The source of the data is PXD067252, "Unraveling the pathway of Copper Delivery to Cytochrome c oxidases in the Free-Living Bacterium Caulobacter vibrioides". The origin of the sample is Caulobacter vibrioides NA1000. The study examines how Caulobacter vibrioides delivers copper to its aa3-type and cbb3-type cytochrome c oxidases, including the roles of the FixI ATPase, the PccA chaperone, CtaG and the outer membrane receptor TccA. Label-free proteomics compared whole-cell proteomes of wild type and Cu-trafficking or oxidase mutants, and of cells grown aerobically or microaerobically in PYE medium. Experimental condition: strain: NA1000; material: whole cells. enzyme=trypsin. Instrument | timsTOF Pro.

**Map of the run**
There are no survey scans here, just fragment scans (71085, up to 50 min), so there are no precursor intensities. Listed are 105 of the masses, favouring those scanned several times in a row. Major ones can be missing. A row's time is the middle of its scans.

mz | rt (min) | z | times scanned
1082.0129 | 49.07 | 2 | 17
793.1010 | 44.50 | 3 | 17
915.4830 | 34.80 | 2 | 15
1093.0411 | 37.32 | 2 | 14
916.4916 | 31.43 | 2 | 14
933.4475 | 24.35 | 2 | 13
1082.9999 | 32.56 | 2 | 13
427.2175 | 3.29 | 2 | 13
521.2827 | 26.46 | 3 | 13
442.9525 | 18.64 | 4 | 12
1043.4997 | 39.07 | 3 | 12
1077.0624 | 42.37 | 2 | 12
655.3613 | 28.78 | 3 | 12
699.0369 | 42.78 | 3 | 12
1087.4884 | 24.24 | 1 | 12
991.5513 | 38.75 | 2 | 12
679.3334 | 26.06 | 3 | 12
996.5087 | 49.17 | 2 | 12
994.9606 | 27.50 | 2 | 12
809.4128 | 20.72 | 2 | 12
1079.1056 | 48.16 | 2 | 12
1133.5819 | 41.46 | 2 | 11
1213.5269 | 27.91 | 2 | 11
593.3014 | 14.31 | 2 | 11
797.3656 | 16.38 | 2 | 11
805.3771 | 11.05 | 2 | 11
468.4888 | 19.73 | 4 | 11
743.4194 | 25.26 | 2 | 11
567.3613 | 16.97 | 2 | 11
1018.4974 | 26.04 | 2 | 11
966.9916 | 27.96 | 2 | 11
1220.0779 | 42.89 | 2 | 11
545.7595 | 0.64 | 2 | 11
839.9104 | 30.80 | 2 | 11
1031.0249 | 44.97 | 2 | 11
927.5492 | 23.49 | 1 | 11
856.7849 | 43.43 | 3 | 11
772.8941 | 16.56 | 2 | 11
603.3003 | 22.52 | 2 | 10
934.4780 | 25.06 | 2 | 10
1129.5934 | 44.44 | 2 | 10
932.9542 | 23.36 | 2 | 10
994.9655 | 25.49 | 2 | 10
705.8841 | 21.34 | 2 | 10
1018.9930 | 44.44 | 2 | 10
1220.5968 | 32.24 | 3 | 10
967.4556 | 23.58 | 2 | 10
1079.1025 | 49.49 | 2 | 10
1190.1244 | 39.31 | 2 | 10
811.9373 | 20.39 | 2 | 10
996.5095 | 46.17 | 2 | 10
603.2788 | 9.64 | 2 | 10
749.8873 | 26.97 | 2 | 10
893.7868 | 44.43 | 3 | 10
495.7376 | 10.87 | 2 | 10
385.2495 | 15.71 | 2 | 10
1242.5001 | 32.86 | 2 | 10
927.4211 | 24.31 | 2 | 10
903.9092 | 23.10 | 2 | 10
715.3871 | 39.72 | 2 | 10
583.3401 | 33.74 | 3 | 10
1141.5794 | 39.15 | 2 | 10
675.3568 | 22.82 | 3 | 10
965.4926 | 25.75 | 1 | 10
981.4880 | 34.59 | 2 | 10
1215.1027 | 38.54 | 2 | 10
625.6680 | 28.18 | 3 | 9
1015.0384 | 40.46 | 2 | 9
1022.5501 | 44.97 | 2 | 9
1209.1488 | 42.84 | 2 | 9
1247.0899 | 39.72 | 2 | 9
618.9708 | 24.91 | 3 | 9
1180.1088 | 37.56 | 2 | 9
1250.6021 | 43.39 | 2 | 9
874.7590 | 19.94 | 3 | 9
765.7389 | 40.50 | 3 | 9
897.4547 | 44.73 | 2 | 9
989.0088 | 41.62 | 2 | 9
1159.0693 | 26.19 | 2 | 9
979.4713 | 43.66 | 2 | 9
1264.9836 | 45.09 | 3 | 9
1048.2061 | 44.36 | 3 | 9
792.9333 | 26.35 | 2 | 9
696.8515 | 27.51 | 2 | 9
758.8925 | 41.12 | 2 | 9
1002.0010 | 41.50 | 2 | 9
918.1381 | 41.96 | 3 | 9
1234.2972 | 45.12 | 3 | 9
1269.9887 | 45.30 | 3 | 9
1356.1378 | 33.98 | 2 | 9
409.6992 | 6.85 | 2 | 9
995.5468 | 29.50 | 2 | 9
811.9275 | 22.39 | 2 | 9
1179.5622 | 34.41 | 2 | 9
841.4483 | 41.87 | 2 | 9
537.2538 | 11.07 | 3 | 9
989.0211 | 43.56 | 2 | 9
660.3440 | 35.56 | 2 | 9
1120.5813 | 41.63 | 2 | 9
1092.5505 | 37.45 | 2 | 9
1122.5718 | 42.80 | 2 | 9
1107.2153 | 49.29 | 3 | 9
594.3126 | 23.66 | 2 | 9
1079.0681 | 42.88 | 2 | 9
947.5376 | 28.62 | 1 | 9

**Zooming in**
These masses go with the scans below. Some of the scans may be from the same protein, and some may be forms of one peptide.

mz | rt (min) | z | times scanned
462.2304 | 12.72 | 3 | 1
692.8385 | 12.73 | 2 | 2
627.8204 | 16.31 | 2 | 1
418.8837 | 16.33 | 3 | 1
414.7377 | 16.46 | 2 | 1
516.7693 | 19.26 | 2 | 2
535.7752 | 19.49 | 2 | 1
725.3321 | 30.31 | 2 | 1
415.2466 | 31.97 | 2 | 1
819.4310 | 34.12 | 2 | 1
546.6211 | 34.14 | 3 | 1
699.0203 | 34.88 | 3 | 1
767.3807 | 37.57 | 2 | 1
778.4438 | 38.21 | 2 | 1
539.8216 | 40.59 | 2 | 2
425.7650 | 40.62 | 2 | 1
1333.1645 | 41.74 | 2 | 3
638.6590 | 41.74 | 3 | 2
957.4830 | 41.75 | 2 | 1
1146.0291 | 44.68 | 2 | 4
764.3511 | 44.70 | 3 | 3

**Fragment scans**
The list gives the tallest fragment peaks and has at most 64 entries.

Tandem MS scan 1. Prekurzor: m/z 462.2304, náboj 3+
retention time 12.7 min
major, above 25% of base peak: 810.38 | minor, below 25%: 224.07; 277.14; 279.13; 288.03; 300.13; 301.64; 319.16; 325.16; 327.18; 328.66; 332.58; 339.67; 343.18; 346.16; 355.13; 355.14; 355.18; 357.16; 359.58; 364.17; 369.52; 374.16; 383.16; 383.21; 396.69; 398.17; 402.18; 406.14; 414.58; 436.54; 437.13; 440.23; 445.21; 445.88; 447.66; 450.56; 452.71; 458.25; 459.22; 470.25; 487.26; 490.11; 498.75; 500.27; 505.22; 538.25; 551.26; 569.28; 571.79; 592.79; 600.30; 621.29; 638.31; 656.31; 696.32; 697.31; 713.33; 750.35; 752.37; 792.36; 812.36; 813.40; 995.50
Peaks accounted for:
383.21,y3
440.23,y4
569.28,y5
656.31,y6
328.66,y6(2+)
713.33,y7
357.16,y7(2+)
810.38,y8
995.50,y10
571.79,y11(2+)
600.30,y12(2+)
638.31,y6-H2O
792.36,y8-H2O
396.69,y8-H2O(2+)
Top candidate: GQGFGKPGSEGHAR
Posterior probability: 0.99
From: Non-motile and phage-resistance protein (pleC, P37894)

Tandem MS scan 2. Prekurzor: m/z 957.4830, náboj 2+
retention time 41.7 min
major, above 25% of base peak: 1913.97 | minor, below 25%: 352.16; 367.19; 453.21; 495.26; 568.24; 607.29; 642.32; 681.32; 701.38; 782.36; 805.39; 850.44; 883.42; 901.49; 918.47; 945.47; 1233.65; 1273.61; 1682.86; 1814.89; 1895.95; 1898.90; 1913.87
Peaks accounted for:
367.19,y3
495.26,y4
642.32,y5
805.39,y6
918.47,y7
1233.65,y10
850.44,y14(2+)
1814.89,y15
352.16,b3
453.21,b4
568.24,b5
681.32,b6
782.36,b7
883.42,b8
1682.86,y14-NH3
1913.97,precursor
Top candidate: VDHTDLTTLLYFQGYK
Posterior probability: 0.99
From: Phosphoserine phosphatase (CCNA_02182, A0A0H3C974)

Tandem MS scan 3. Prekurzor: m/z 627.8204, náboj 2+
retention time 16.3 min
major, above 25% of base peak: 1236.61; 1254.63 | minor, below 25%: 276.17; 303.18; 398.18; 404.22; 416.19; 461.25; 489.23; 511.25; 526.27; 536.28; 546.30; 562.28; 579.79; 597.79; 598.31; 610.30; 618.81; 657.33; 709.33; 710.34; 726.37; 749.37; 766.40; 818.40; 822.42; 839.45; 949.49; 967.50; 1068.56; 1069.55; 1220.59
Peaks accounted for:
276.17,y2
404.22,y3
461.25,y4
598.31,y5
726.37,y6
839.45,y7
967.50,y8
1068.56,y9
416.19,b3
657.33,b5
709.33,y6-NH3
822.42,y7-NH3
949.49,y8-H2O
526.27,y9-NH3(2+)
398.18,b3-H2O
618.81,precursor-H2O(2+)
1254.63,precursor
Top candidate: WTQLQHGQTR
Posterior probability: 0.99
From: GNAT-family holdfast biogenesis protein HfsK (hfsK, A0A0H3CE47)

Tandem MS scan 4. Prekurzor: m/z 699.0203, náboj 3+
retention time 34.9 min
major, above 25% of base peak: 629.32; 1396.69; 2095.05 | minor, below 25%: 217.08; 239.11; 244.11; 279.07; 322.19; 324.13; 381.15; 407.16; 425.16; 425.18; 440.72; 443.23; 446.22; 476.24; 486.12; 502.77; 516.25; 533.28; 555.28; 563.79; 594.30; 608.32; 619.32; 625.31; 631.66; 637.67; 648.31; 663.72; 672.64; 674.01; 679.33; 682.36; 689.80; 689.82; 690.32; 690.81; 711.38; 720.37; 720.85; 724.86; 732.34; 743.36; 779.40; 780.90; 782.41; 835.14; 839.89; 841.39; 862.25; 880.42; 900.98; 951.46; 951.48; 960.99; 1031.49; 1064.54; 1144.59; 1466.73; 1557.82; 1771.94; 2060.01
Peaks accounted for:
629.32,y5
743.36,y6
880.42,y7
440.72,y7(2+)
951.46,y8
476.24,y8(2+)
1064.54,y9
682.36,y11(2+)
779.40,y13(2+)
1771.94,y15
324.13,b3
425.18,b4
732.34,b7
1031.49,b9
516.25,b9(2+)
1144.59,b10
608.32,b11(2+)
1466.73,b13
839.89,b15(2+)
960.99,b17(2+)
407.16,b4-H2O
563.79,b10-H2O(2+)
724.86,b13-H2O(2+)
2095.05,precursor
322.19,internal-IAH
Top candidate: GEHTIHGWLIAHNPDLER
Posterior probability: 0.99
From: GNAT-family holdfast biogenesis protein HfsK (hfsK, A0A0H3CE47)

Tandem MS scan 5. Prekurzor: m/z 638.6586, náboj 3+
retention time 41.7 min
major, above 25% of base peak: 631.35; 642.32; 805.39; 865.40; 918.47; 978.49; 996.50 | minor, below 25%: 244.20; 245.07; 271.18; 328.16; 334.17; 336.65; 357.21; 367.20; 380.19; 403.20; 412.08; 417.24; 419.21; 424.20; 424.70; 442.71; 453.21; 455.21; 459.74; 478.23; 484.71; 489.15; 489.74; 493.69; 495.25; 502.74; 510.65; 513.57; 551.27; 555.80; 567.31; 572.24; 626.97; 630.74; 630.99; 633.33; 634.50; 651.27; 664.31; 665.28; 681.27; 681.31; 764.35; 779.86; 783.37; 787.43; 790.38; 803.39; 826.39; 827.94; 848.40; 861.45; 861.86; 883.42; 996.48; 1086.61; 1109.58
Same neutral mass as scan 2, in a different charge state and at about the same time. Shared peaks include that scan's b4, b6, b8, y3, y4, y5, y6 and y7.
Peaks accounted for:
367.20,y3
495.25,y4
642.32,y5
805.39,y6
403.20,y6(2+)
918.47,y7
459.74,y7(2+)
453.21,b4
681.31,b6
883.42,b8
996.50,b9
1109.58,b10
478.23,y4-NH3
764.35,b7-H2O
865.40,b8-H2O
978.49,b9-H2O
489.74,b9-H2O(2+)
Top candidate: VDHTDLTTLLYFQGYK
Posterior probability: 0.99
From: Phosphoserine phosphatase (CCNA_02182, A0A0H3C974)

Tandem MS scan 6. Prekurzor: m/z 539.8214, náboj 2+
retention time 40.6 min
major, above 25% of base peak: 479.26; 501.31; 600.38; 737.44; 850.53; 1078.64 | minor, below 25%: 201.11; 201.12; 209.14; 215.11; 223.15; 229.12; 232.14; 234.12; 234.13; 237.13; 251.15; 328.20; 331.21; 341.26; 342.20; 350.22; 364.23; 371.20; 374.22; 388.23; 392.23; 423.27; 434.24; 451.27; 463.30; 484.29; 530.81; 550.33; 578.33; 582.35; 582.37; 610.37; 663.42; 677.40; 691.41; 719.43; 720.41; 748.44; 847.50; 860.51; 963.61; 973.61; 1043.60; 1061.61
Peaks accounted for:
232.14,y2
331.21,y3
388.23,y4
501.31,y5
600.38,y6
737.44,y7
850.53,y8
963.61,y9
229.12,b2
342.20,b3
479.26,b4
578.33,b5
691.41,b6
748.44,b7
847.50,b8
215.11,y2-NH3
371.20,y4-NH3
484.29,y5-NH3
720.41,y7-NH3
201.12,a2
451.27,a4
550.33,a5
530.81,precursor-H2O(2+)
1078.64,precursor
209.14,internal-HV-CO
223.15,internal-LH-CO
237.13,internal-HV
251.15,internal-LH
350.22,internal-LHV
364.23,internal-LLH
463.30,internal-LLHV
Top candidate: DLLHVLGVGR
Posterior probability: 0.99
From: GNAT-family holdfast biogenesis protein HfsK (hfsK, A0A0H3CE47)

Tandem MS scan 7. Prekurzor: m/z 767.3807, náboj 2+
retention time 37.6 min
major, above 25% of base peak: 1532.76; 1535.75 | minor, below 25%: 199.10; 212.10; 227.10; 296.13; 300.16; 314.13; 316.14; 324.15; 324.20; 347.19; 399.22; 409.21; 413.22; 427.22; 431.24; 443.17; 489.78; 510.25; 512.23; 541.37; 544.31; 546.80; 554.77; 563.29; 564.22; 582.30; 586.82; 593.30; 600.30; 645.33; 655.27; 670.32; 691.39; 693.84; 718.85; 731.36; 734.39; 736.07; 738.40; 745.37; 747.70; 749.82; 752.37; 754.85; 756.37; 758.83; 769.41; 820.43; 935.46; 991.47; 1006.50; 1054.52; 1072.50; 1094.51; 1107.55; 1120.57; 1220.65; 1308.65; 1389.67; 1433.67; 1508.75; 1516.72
Peaks accounted for: -
Top candidate: no peptide assigned

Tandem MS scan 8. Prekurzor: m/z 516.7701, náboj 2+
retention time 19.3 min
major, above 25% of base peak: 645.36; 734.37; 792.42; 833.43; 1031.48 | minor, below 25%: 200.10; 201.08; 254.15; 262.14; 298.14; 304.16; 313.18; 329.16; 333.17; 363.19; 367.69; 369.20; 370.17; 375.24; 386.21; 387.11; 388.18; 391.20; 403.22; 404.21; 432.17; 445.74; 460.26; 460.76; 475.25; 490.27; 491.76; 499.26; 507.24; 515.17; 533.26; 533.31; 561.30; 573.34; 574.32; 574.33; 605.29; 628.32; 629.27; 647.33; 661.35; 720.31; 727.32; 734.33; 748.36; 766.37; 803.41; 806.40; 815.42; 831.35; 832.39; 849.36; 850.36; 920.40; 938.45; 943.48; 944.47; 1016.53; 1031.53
Peaks accounted for:
304.16,y2
647.33,y5
734.37,y6
367.69,y6(2+)
833.43,y7
386.21,b4
628.32,b6
388.18,y3-NH3
815.42,y7-H2O
943.48,y8-H2O
944.47,y8-NH3
Top candidate: AQVSEITER
Posterior probability: 0.99
From: Phosphoserine phosphatase (CCNA_02182, A0A0H3C974)

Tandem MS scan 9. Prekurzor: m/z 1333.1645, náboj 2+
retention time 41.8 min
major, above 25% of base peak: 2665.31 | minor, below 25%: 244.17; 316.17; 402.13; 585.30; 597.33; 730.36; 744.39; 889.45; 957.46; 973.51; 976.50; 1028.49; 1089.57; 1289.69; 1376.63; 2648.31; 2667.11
Peaks accounted for:
744.39,y7
1089.57,y10
1289.69,y12
889.45,y18(2+)
730.36,b7
1376.63,b15
597.33,b6-H2O
957.46,b10-H2O
2665.31,precursor
Top candidate: LAETTVDGTSGGGMVTVTLMGNGELVR
Posterior probability: 0.60
From: Nucleoid-associated protein CCNA_00269 (CCNA_00269, B8GYD9), if the peptide is right

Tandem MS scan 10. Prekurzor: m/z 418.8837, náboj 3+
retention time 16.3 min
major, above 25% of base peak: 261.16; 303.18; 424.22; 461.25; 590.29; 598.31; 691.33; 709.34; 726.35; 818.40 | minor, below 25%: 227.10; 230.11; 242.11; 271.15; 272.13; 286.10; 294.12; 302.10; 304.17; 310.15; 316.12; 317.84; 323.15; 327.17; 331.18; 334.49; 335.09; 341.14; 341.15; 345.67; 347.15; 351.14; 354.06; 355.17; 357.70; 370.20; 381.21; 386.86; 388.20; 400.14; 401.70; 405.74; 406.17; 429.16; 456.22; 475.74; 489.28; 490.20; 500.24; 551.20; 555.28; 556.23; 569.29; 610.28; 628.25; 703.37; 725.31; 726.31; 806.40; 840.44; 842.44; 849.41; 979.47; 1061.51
The same neutral mass as scan 3, at another charge and at about the same time. Recurring here: scan 3's y4, y5 and y6.
Peaks accounted for:
461.25,y4
598.31,y5
726.35,y6
979.47,b8
709.34,y6-NH3
355.17,y6-NH3(2+)
475.74,y8-NH3(2+)
388.20,a3
323.15,internal-QHG
Top candidate: WTQLQHGQTR
Posterior probability: 0.90
From: GNAT-family holdfast biogenesis protein HfsK (hfsK, A0A0H3CE47)

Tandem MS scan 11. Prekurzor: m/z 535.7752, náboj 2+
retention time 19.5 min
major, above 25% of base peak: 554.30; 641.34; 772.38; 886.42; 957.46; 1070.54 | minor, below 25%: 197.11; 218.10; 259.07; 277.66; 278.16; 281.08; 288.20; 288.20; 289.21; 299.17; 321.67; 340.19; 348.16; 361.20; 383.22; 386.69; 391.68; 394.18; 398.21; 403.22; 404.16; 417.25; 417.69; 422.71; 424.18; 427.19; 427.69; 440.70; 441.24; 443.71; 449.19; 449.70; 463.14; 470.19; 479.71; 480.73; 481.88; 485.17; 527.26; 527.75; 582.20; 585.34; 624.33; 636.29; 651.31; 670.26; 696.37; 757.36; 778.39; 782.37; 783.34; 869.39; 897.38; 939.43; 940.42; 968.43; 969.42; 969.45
Peaks accounted for:
288.20,y2
417.25,y3
554.30,y4
277.66,y4(2+)
641.34,y5
772.38,y6
386.69,y6(2+)
886.42,y7
443.71,y7(2+)
957.46,y8
299.17,b3
783.34,b7
869.39,y7-NH3
940.42,y8-NH3
636.29,b6-H2O
527.26,precursor-NH3(2+)
1070.54,precursor
404.16,internal-ANMS
Top candidate: LANMSHELR
Posterior probability: 0.70
Alternative assignments: LANMSHEIR, 0.30
Leucine and isoleucine cannot be told apart here.
From: Non-motile and phage-resistance protein (pleC, P37894) (or a close relative)

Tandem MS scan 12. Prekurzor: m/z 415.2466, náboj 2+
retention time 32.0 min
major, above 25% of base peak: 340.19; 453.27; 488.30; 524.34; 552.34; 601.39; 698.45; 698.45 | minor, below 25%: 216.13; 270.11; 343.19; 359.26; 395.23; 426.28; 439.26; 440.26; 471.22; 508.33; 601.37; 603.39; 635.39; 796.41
Peaks accounted for:
359.26,y3
488.30,y4
601.39,y5
698.45,y6
471.22,b4
340.19,internal-PIE
453.27,internal-PIEI
552.34,internal-PIEIV
Top candidate: MPIEIVK
Posterior probability: 0.99
From: GNAT-family holdfast biogenesis protein HfsK (hfsK, A0A0H3CE47)

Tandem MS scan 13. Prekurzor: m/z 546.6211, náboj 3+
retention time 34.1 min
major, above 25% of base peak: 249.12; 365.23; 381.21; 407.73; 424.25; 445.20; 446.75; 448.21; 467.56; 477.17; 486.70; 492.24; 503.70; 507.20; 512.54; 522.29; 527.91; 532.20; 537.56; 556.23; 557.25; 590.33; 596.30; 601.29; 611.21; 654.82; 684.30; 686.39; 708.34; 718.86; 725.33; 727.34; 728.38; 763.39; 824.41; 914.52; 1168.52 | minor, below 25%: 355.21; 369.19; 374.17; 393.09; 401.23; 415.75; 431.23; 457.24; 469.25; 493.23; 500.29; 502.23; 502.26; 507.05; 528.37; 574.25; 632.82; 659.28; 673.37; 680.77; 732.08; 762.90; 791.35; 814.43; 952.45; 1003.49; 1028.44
Peaks accounted for:
381.21,y3
596.30,y5
725.33,y6
824.41,y7
762.90,y13(2+)
686.39,b6
814.43,b7
407.73,b7(2+)
492.24,y4-NH3
654.82,y11-NH3(2+)
718.86,y12-NH3(2+)
374.17,internal-PFE
502.23,internal-PFEQ
Top candidate: LAKPFEQVESQFSK
Posterior probability: 0.90
From: Non-motile and phage-resistance protein (pleC, P37894)

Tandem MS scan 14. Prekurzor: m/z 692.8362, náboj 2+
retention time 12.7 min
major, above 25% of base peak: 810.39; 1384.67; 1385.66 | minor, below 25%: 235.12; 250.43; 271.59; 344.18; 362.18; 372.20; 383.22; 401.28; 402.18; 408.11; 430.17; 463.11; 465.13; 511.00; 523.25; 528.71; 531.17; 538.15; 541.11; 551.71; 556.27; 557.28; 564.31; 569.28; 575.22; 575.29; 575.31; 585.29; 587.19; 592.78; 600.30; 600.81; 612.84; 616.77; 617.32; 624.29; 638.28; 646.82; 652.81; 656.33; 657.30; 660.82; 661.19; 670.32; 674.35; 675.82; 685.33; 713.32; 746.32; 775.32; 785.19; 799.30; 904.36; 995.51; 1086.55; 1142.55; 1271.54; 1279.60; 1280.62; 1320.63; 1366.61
The same neutral mass as scan 1, at another charge and at about the same time. Shared peaks include that scan's y3, y5, y7, y8, y10 and y12(2+).
Peaks accounted for:
383.22,y3
569.28,y5
713.32,y7
810.39,y8
995.51,y10
1142.55,y11
600.30,y12(2+)
575.29,b6
430.17,b5-NH3
557.28,b6-H2O
1384.67,precursor
Top candidate: GQGFGKPGSEGHAR
Posterior probability: 0.99
From: Non-motile and phage-resistance protein (pleC, P37894)

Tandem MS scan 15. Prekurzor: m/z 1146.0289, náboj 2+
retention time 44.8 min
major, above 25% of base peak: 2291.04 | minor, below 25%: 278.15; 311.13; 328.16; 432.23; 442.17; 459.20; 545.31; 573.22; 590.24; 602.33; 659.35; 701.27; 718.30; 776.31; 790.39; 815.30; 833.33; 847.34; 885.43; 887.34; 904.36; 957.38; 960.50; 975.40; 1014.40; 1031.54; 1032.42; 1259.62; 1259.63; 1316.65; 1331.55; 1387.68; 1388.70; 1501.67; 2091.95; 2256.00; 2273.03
Peaks accounted for:
278.15,y2
432.23,y4
545.31,y5
602.33,y6
659.35,y7
790.39,y8
960.50,y10
1031.54,y11
1259.63,y13
1316.65,y14
1387.68,y15
2091.95,y21
328.16,b3
459.20,b4
590.24,b5
718.30,b6
833.33,b7
904.36,b8
975.40,b9
1032.42,b10
1331.55,b13
1501.67,b15
311.13,b3-NH3
442.17,b4-NH3
573.22,b5-NH3
701.27,b6-NH3
887.34,b8-NH3
957.38,b9-H2O
2291.04,precursor
Top candidate: QAQMMQDAAGPMAGLMGGLPGMK
Posterior probability: 0.99
From: Nucleoid-associated protein CCNA_00269 (CCNA_00269, B8GYD9)

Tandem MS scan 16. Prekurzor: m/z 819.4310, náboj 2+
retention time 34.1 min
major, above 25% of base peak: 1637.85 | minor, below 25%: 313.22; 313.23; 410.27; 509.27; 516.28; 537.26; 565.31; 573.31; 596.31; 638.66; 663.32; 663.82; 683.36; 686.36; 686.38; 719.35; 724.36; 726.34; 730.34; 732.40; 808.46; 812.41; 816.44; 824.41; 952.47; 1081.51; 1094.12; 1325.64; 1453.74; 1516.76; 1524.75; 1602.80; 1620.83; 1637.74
Same neutral mass as scan 13, in a different charge state and at about the same time. Recurring here: scan 13's b6, y5 and y7.
Peaks accounted for:
509.27,y4
596.31,y5
824.41,y7
952.47,y8
1081.51,y9
1325.64,y11
663.32,y11(2+)
1453.74,y12
1524.75,y13
313.22,b3
410.27,b4
686.38,b6
565.31,b10(2+)
1637.85,precursor
730.34,internal-PFEQVE
663.82,y11(2+) iso1
Top candidate: LAKPFEQVESQFSK
Posterior probability: 0.99
From: Non-motile and phage-resistance protein (pleC, P37894)

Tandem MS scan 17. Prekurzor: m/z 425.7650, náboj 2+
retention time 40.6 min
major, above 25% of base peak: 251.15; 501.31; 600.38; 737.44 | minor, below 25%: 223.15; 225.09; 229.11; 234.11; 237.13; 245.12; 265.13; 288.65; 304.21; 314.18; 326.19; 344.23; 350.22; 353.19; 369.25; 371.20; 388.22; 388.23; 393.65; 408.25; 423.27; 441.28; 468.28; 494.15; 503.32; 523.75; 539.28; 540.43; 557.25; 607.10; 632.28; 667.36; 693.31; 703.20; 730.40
Compared with scan 6, this peptide measures about 228.11 Da lighter. Recurring here: that scan's y4, y5, y6 and y7. Shifted by that mass: that scan's b4 to 251.15 (b2 here), b5 to 350.22 (b3 here).
Peaks accounted for:
388.23,y4
501.31,y5
600.38,y6
737.44,y7
251.15,b2
350.22,b3
314.18,y3-NH3
371.20,y4-NH3
223.15,a2
237.13,internal-HV
369.25,internal-VLGV
Top candidate: LHVLGVGR
Posterior probability: 0.95
From: GNAT-family holdfast biogenesis protein HfsK (hfsK, A0A0H3CE47)

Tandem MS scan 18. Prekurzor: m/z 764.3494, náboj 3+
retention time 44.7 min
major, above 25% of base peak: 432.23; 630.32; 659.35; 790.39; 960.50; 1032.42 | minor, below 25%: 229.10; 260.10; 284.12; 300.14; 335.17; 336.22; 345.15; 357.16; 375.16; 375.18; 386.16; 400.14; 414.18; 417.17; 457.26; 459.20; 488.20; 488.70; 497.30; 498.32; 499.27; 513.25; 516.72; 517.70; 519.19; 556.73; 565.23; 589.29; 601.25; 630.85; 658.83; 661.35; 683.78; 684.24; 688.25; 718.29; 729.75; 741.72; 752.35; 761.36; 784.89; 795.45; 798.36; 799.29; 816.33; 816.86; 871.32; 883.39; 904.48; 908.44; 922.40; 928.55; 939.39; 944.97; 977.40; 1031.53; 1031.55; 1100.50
The same neutral mass as scan 15, at another charge and at about the same time. Recurring here: that scan's b4, b6, b10, y4, y7, y8, y10 and y11.
Peaks accounted for:
432.23,y4
659.35,y7
790.39,y8
960.50,y10
1031.53,y11
630.32,y13(2+)
658.83,y14(2+)
459.20,b4
718.29,b6
1032.42,b10
300.14,internal-PMA
357.16,internal-AGPM
Top candidate: QAQMMQDAAGPMAGLMGGLPGMK
Posterior probability: 0.90
From: Nucleoid-associated protein CCNA_00269 (CCNA_00269, B8GYD9)

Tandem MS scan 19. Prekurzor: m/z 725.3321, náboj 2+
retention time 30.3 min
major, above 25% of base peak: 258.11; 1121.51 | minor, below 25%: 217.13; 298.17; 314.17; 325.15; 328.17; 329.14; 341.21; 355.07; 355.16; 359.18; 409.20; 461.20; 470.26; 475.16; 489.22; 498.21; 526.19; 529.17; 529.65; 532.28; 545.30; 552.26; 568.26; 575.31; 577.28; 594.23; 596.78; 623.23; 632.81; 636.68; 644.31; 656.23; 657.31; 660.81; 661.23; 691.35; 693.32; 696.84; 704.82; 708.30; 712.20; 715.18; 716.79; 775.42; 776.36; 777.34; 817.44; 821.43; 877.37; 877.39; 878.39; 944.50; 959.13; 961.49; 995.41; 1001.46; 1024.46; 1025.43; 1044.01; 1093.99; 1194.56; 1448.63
Peaks accounted for:
532.28,y4
877.39,y7
1024.46,y8
1121.51,y9
596.78,y10(2+)
258.11,b3
329.14,b4
552.26,y9-H2O(2+)
Top candidate: ADAAPFTDEEIDR
Posterior probability: 0.90
From: Truncated hemoglobin (CCNA_03152, A0A0H3CE28)

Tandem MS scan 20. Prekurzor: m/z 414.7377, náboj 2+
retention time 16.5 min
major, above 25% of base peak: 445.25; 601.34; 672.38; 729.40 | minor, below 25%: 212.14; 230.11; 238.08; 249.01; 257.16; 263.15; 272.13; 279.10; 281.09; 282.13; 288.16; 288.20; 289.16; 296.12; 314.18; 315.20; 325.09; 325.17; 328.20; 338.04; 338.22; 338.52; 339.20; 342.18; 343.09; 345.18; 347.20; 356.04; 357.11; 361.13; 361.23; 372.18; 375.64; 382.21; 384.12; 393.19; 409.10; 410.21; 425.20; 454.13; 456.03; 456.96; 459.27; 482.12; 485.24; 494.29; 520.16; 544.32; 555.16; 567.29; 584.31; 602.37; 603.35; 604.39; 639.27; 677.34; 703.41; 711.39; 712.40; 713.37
Peaks accounted for:
288.20,y2
544.32,y6
672.38,y7
342.18,b4
257.16,a3
Top candidate: GVQGAGALR
Posterior probability: 0.35
Alternative assignments: VGQGAGALR, 0.10
The order of two neighbouring residues is in doubt.
From: Non-motile and phage-resistance protein (pleC, P37894), if the peptide is right

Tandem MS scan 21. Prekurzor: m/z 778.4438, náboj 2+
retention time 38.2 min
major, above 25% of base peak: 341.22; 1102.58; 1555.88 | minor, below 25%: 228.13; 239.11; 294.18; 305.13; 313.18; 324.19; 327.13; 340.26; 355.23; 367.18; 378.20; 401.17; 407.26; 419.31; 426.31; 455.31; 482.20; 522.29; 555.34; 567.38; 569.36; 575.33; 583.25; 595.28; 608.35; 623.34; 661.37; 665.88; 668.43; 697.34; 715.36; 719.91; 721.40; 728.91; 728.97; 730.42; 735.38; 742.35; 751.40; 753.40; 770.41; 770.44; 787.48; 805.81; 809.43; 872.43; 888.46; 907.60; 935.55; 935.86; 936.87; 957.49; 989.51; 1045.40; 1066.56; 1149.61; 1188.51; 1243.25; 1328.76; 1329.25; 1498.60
Peaks accounted for:
294.18,y2
407.26,y3
522.29,y4
623.34,y5
751.40,y6
888.46,y7
989.51,y8
1102.58,y9
608.35,y10(2+)
1328.76,y11
728.91,y12(2+)
228.13,b2
341.22,b3
567.38,b5
668.43,b6
1149.61,b10
575.33,b10(2+)
719.91,y12-H2O(2+)
324.19,b3-NH3
787.48,b7-H2O
1555.88,precursor
239.11,internal-TH
340.26,internal-LLL
355.23,internal-QLL
482.20,internal-HQTD
Top candidate: VQLLLTHQTDLFK
Posterior probability: 0.99
From: GNAT-family holdfast biogenesis protein HfsK (hfsK, A0A0H3CE47)

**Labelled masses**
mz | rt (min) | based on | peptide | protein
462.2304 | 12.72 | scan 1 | GQGFGKPGSEGHAR | pleC
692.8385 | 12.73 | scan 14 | GQGFGKPGSEGHAR | pleC
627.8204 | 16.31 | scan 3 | WTQLQHGQTR | hfsK
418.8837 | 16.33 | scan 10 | WTQLQHGQTR | hfsK
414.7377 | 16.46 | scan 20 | GVQGAGALR (only a guess) | pleC, if the peptide is right
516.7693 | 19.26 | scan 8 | AQVSEITER | Phosphoserine phosphatase (A0A0H3C974)
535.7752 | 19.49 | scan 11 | LANMSHELR (I or L uncertain) | pleC (or a close relative)
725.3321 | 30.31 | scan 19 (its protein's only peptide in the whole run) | ADAAPFTDEEIDR | Truncated hemoglobin (A0A0H3CE28) (rests on one peptide)
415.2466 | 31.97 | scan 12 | MPIEIVK | hfsK
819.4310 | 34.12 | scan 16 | LAKPFEQVESQFSK | pleC
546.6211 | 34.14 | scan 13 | LAKPFEQVESQFSK | pleC
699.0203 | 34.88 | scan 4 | GEHTIHGWLIAHNPDLER | hfsK
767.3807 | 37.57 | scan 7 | unknown | -
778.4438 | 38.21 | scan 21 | VQLLLTHQTDLFK | hfsK
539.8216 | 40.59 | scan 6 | DLLHVLGVGR | hfsK
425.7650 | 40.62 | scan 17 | LHVLGVGR | hfsK
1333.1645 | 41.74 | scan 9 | LAETTVDGTSGGGMVTVTLMGNGELVR (uncertain) | CCNA_00269, if the peptide is right
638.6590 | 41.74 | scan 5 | VDHTDLTTLLYFQGYK | Phosphoserine phosphatase (A0A0H3C974)
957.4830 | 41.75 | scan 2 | VDHTDLTTLLYFQGYK | Phosphoserine phosphatase (A0A0H3C974)
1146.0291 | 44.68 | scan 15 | QAQMMQDAAGPMAGLMGGLPGMK | CCNA_00269
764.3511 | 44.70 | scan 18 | QAQMMQDAAGPMAGLMGGLPGMK | CCNA_00269

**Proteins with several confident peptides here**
- Scans 1, 11, 13, 14 and 16: 3 peptides of Non-motile and phage-resistance protein (pleC, P37894). These scans cover residues 413-426, 605-613 and 774-787 of its 842 residues. 1 of the peptides could also come from a close relative. Scan 20 may belong here too.
- Scans 2, 5 and 8: 2 peptides of Phosphoserine phosphatase (CCNA_02182, A0A0H3C974). These scans cover residues 105-113 and 271-286 of its 292 residues.
- Scans 3, 4, 6, 10, 12, 17 and 21: 6 peptides of GNAT-family holdfast biogenesis protein HfsK (hfsK, A0A0H3CE47). These scans cover residues 1-7, 19-28, 103-112, 197-209 and 250-267 of its 361 residues.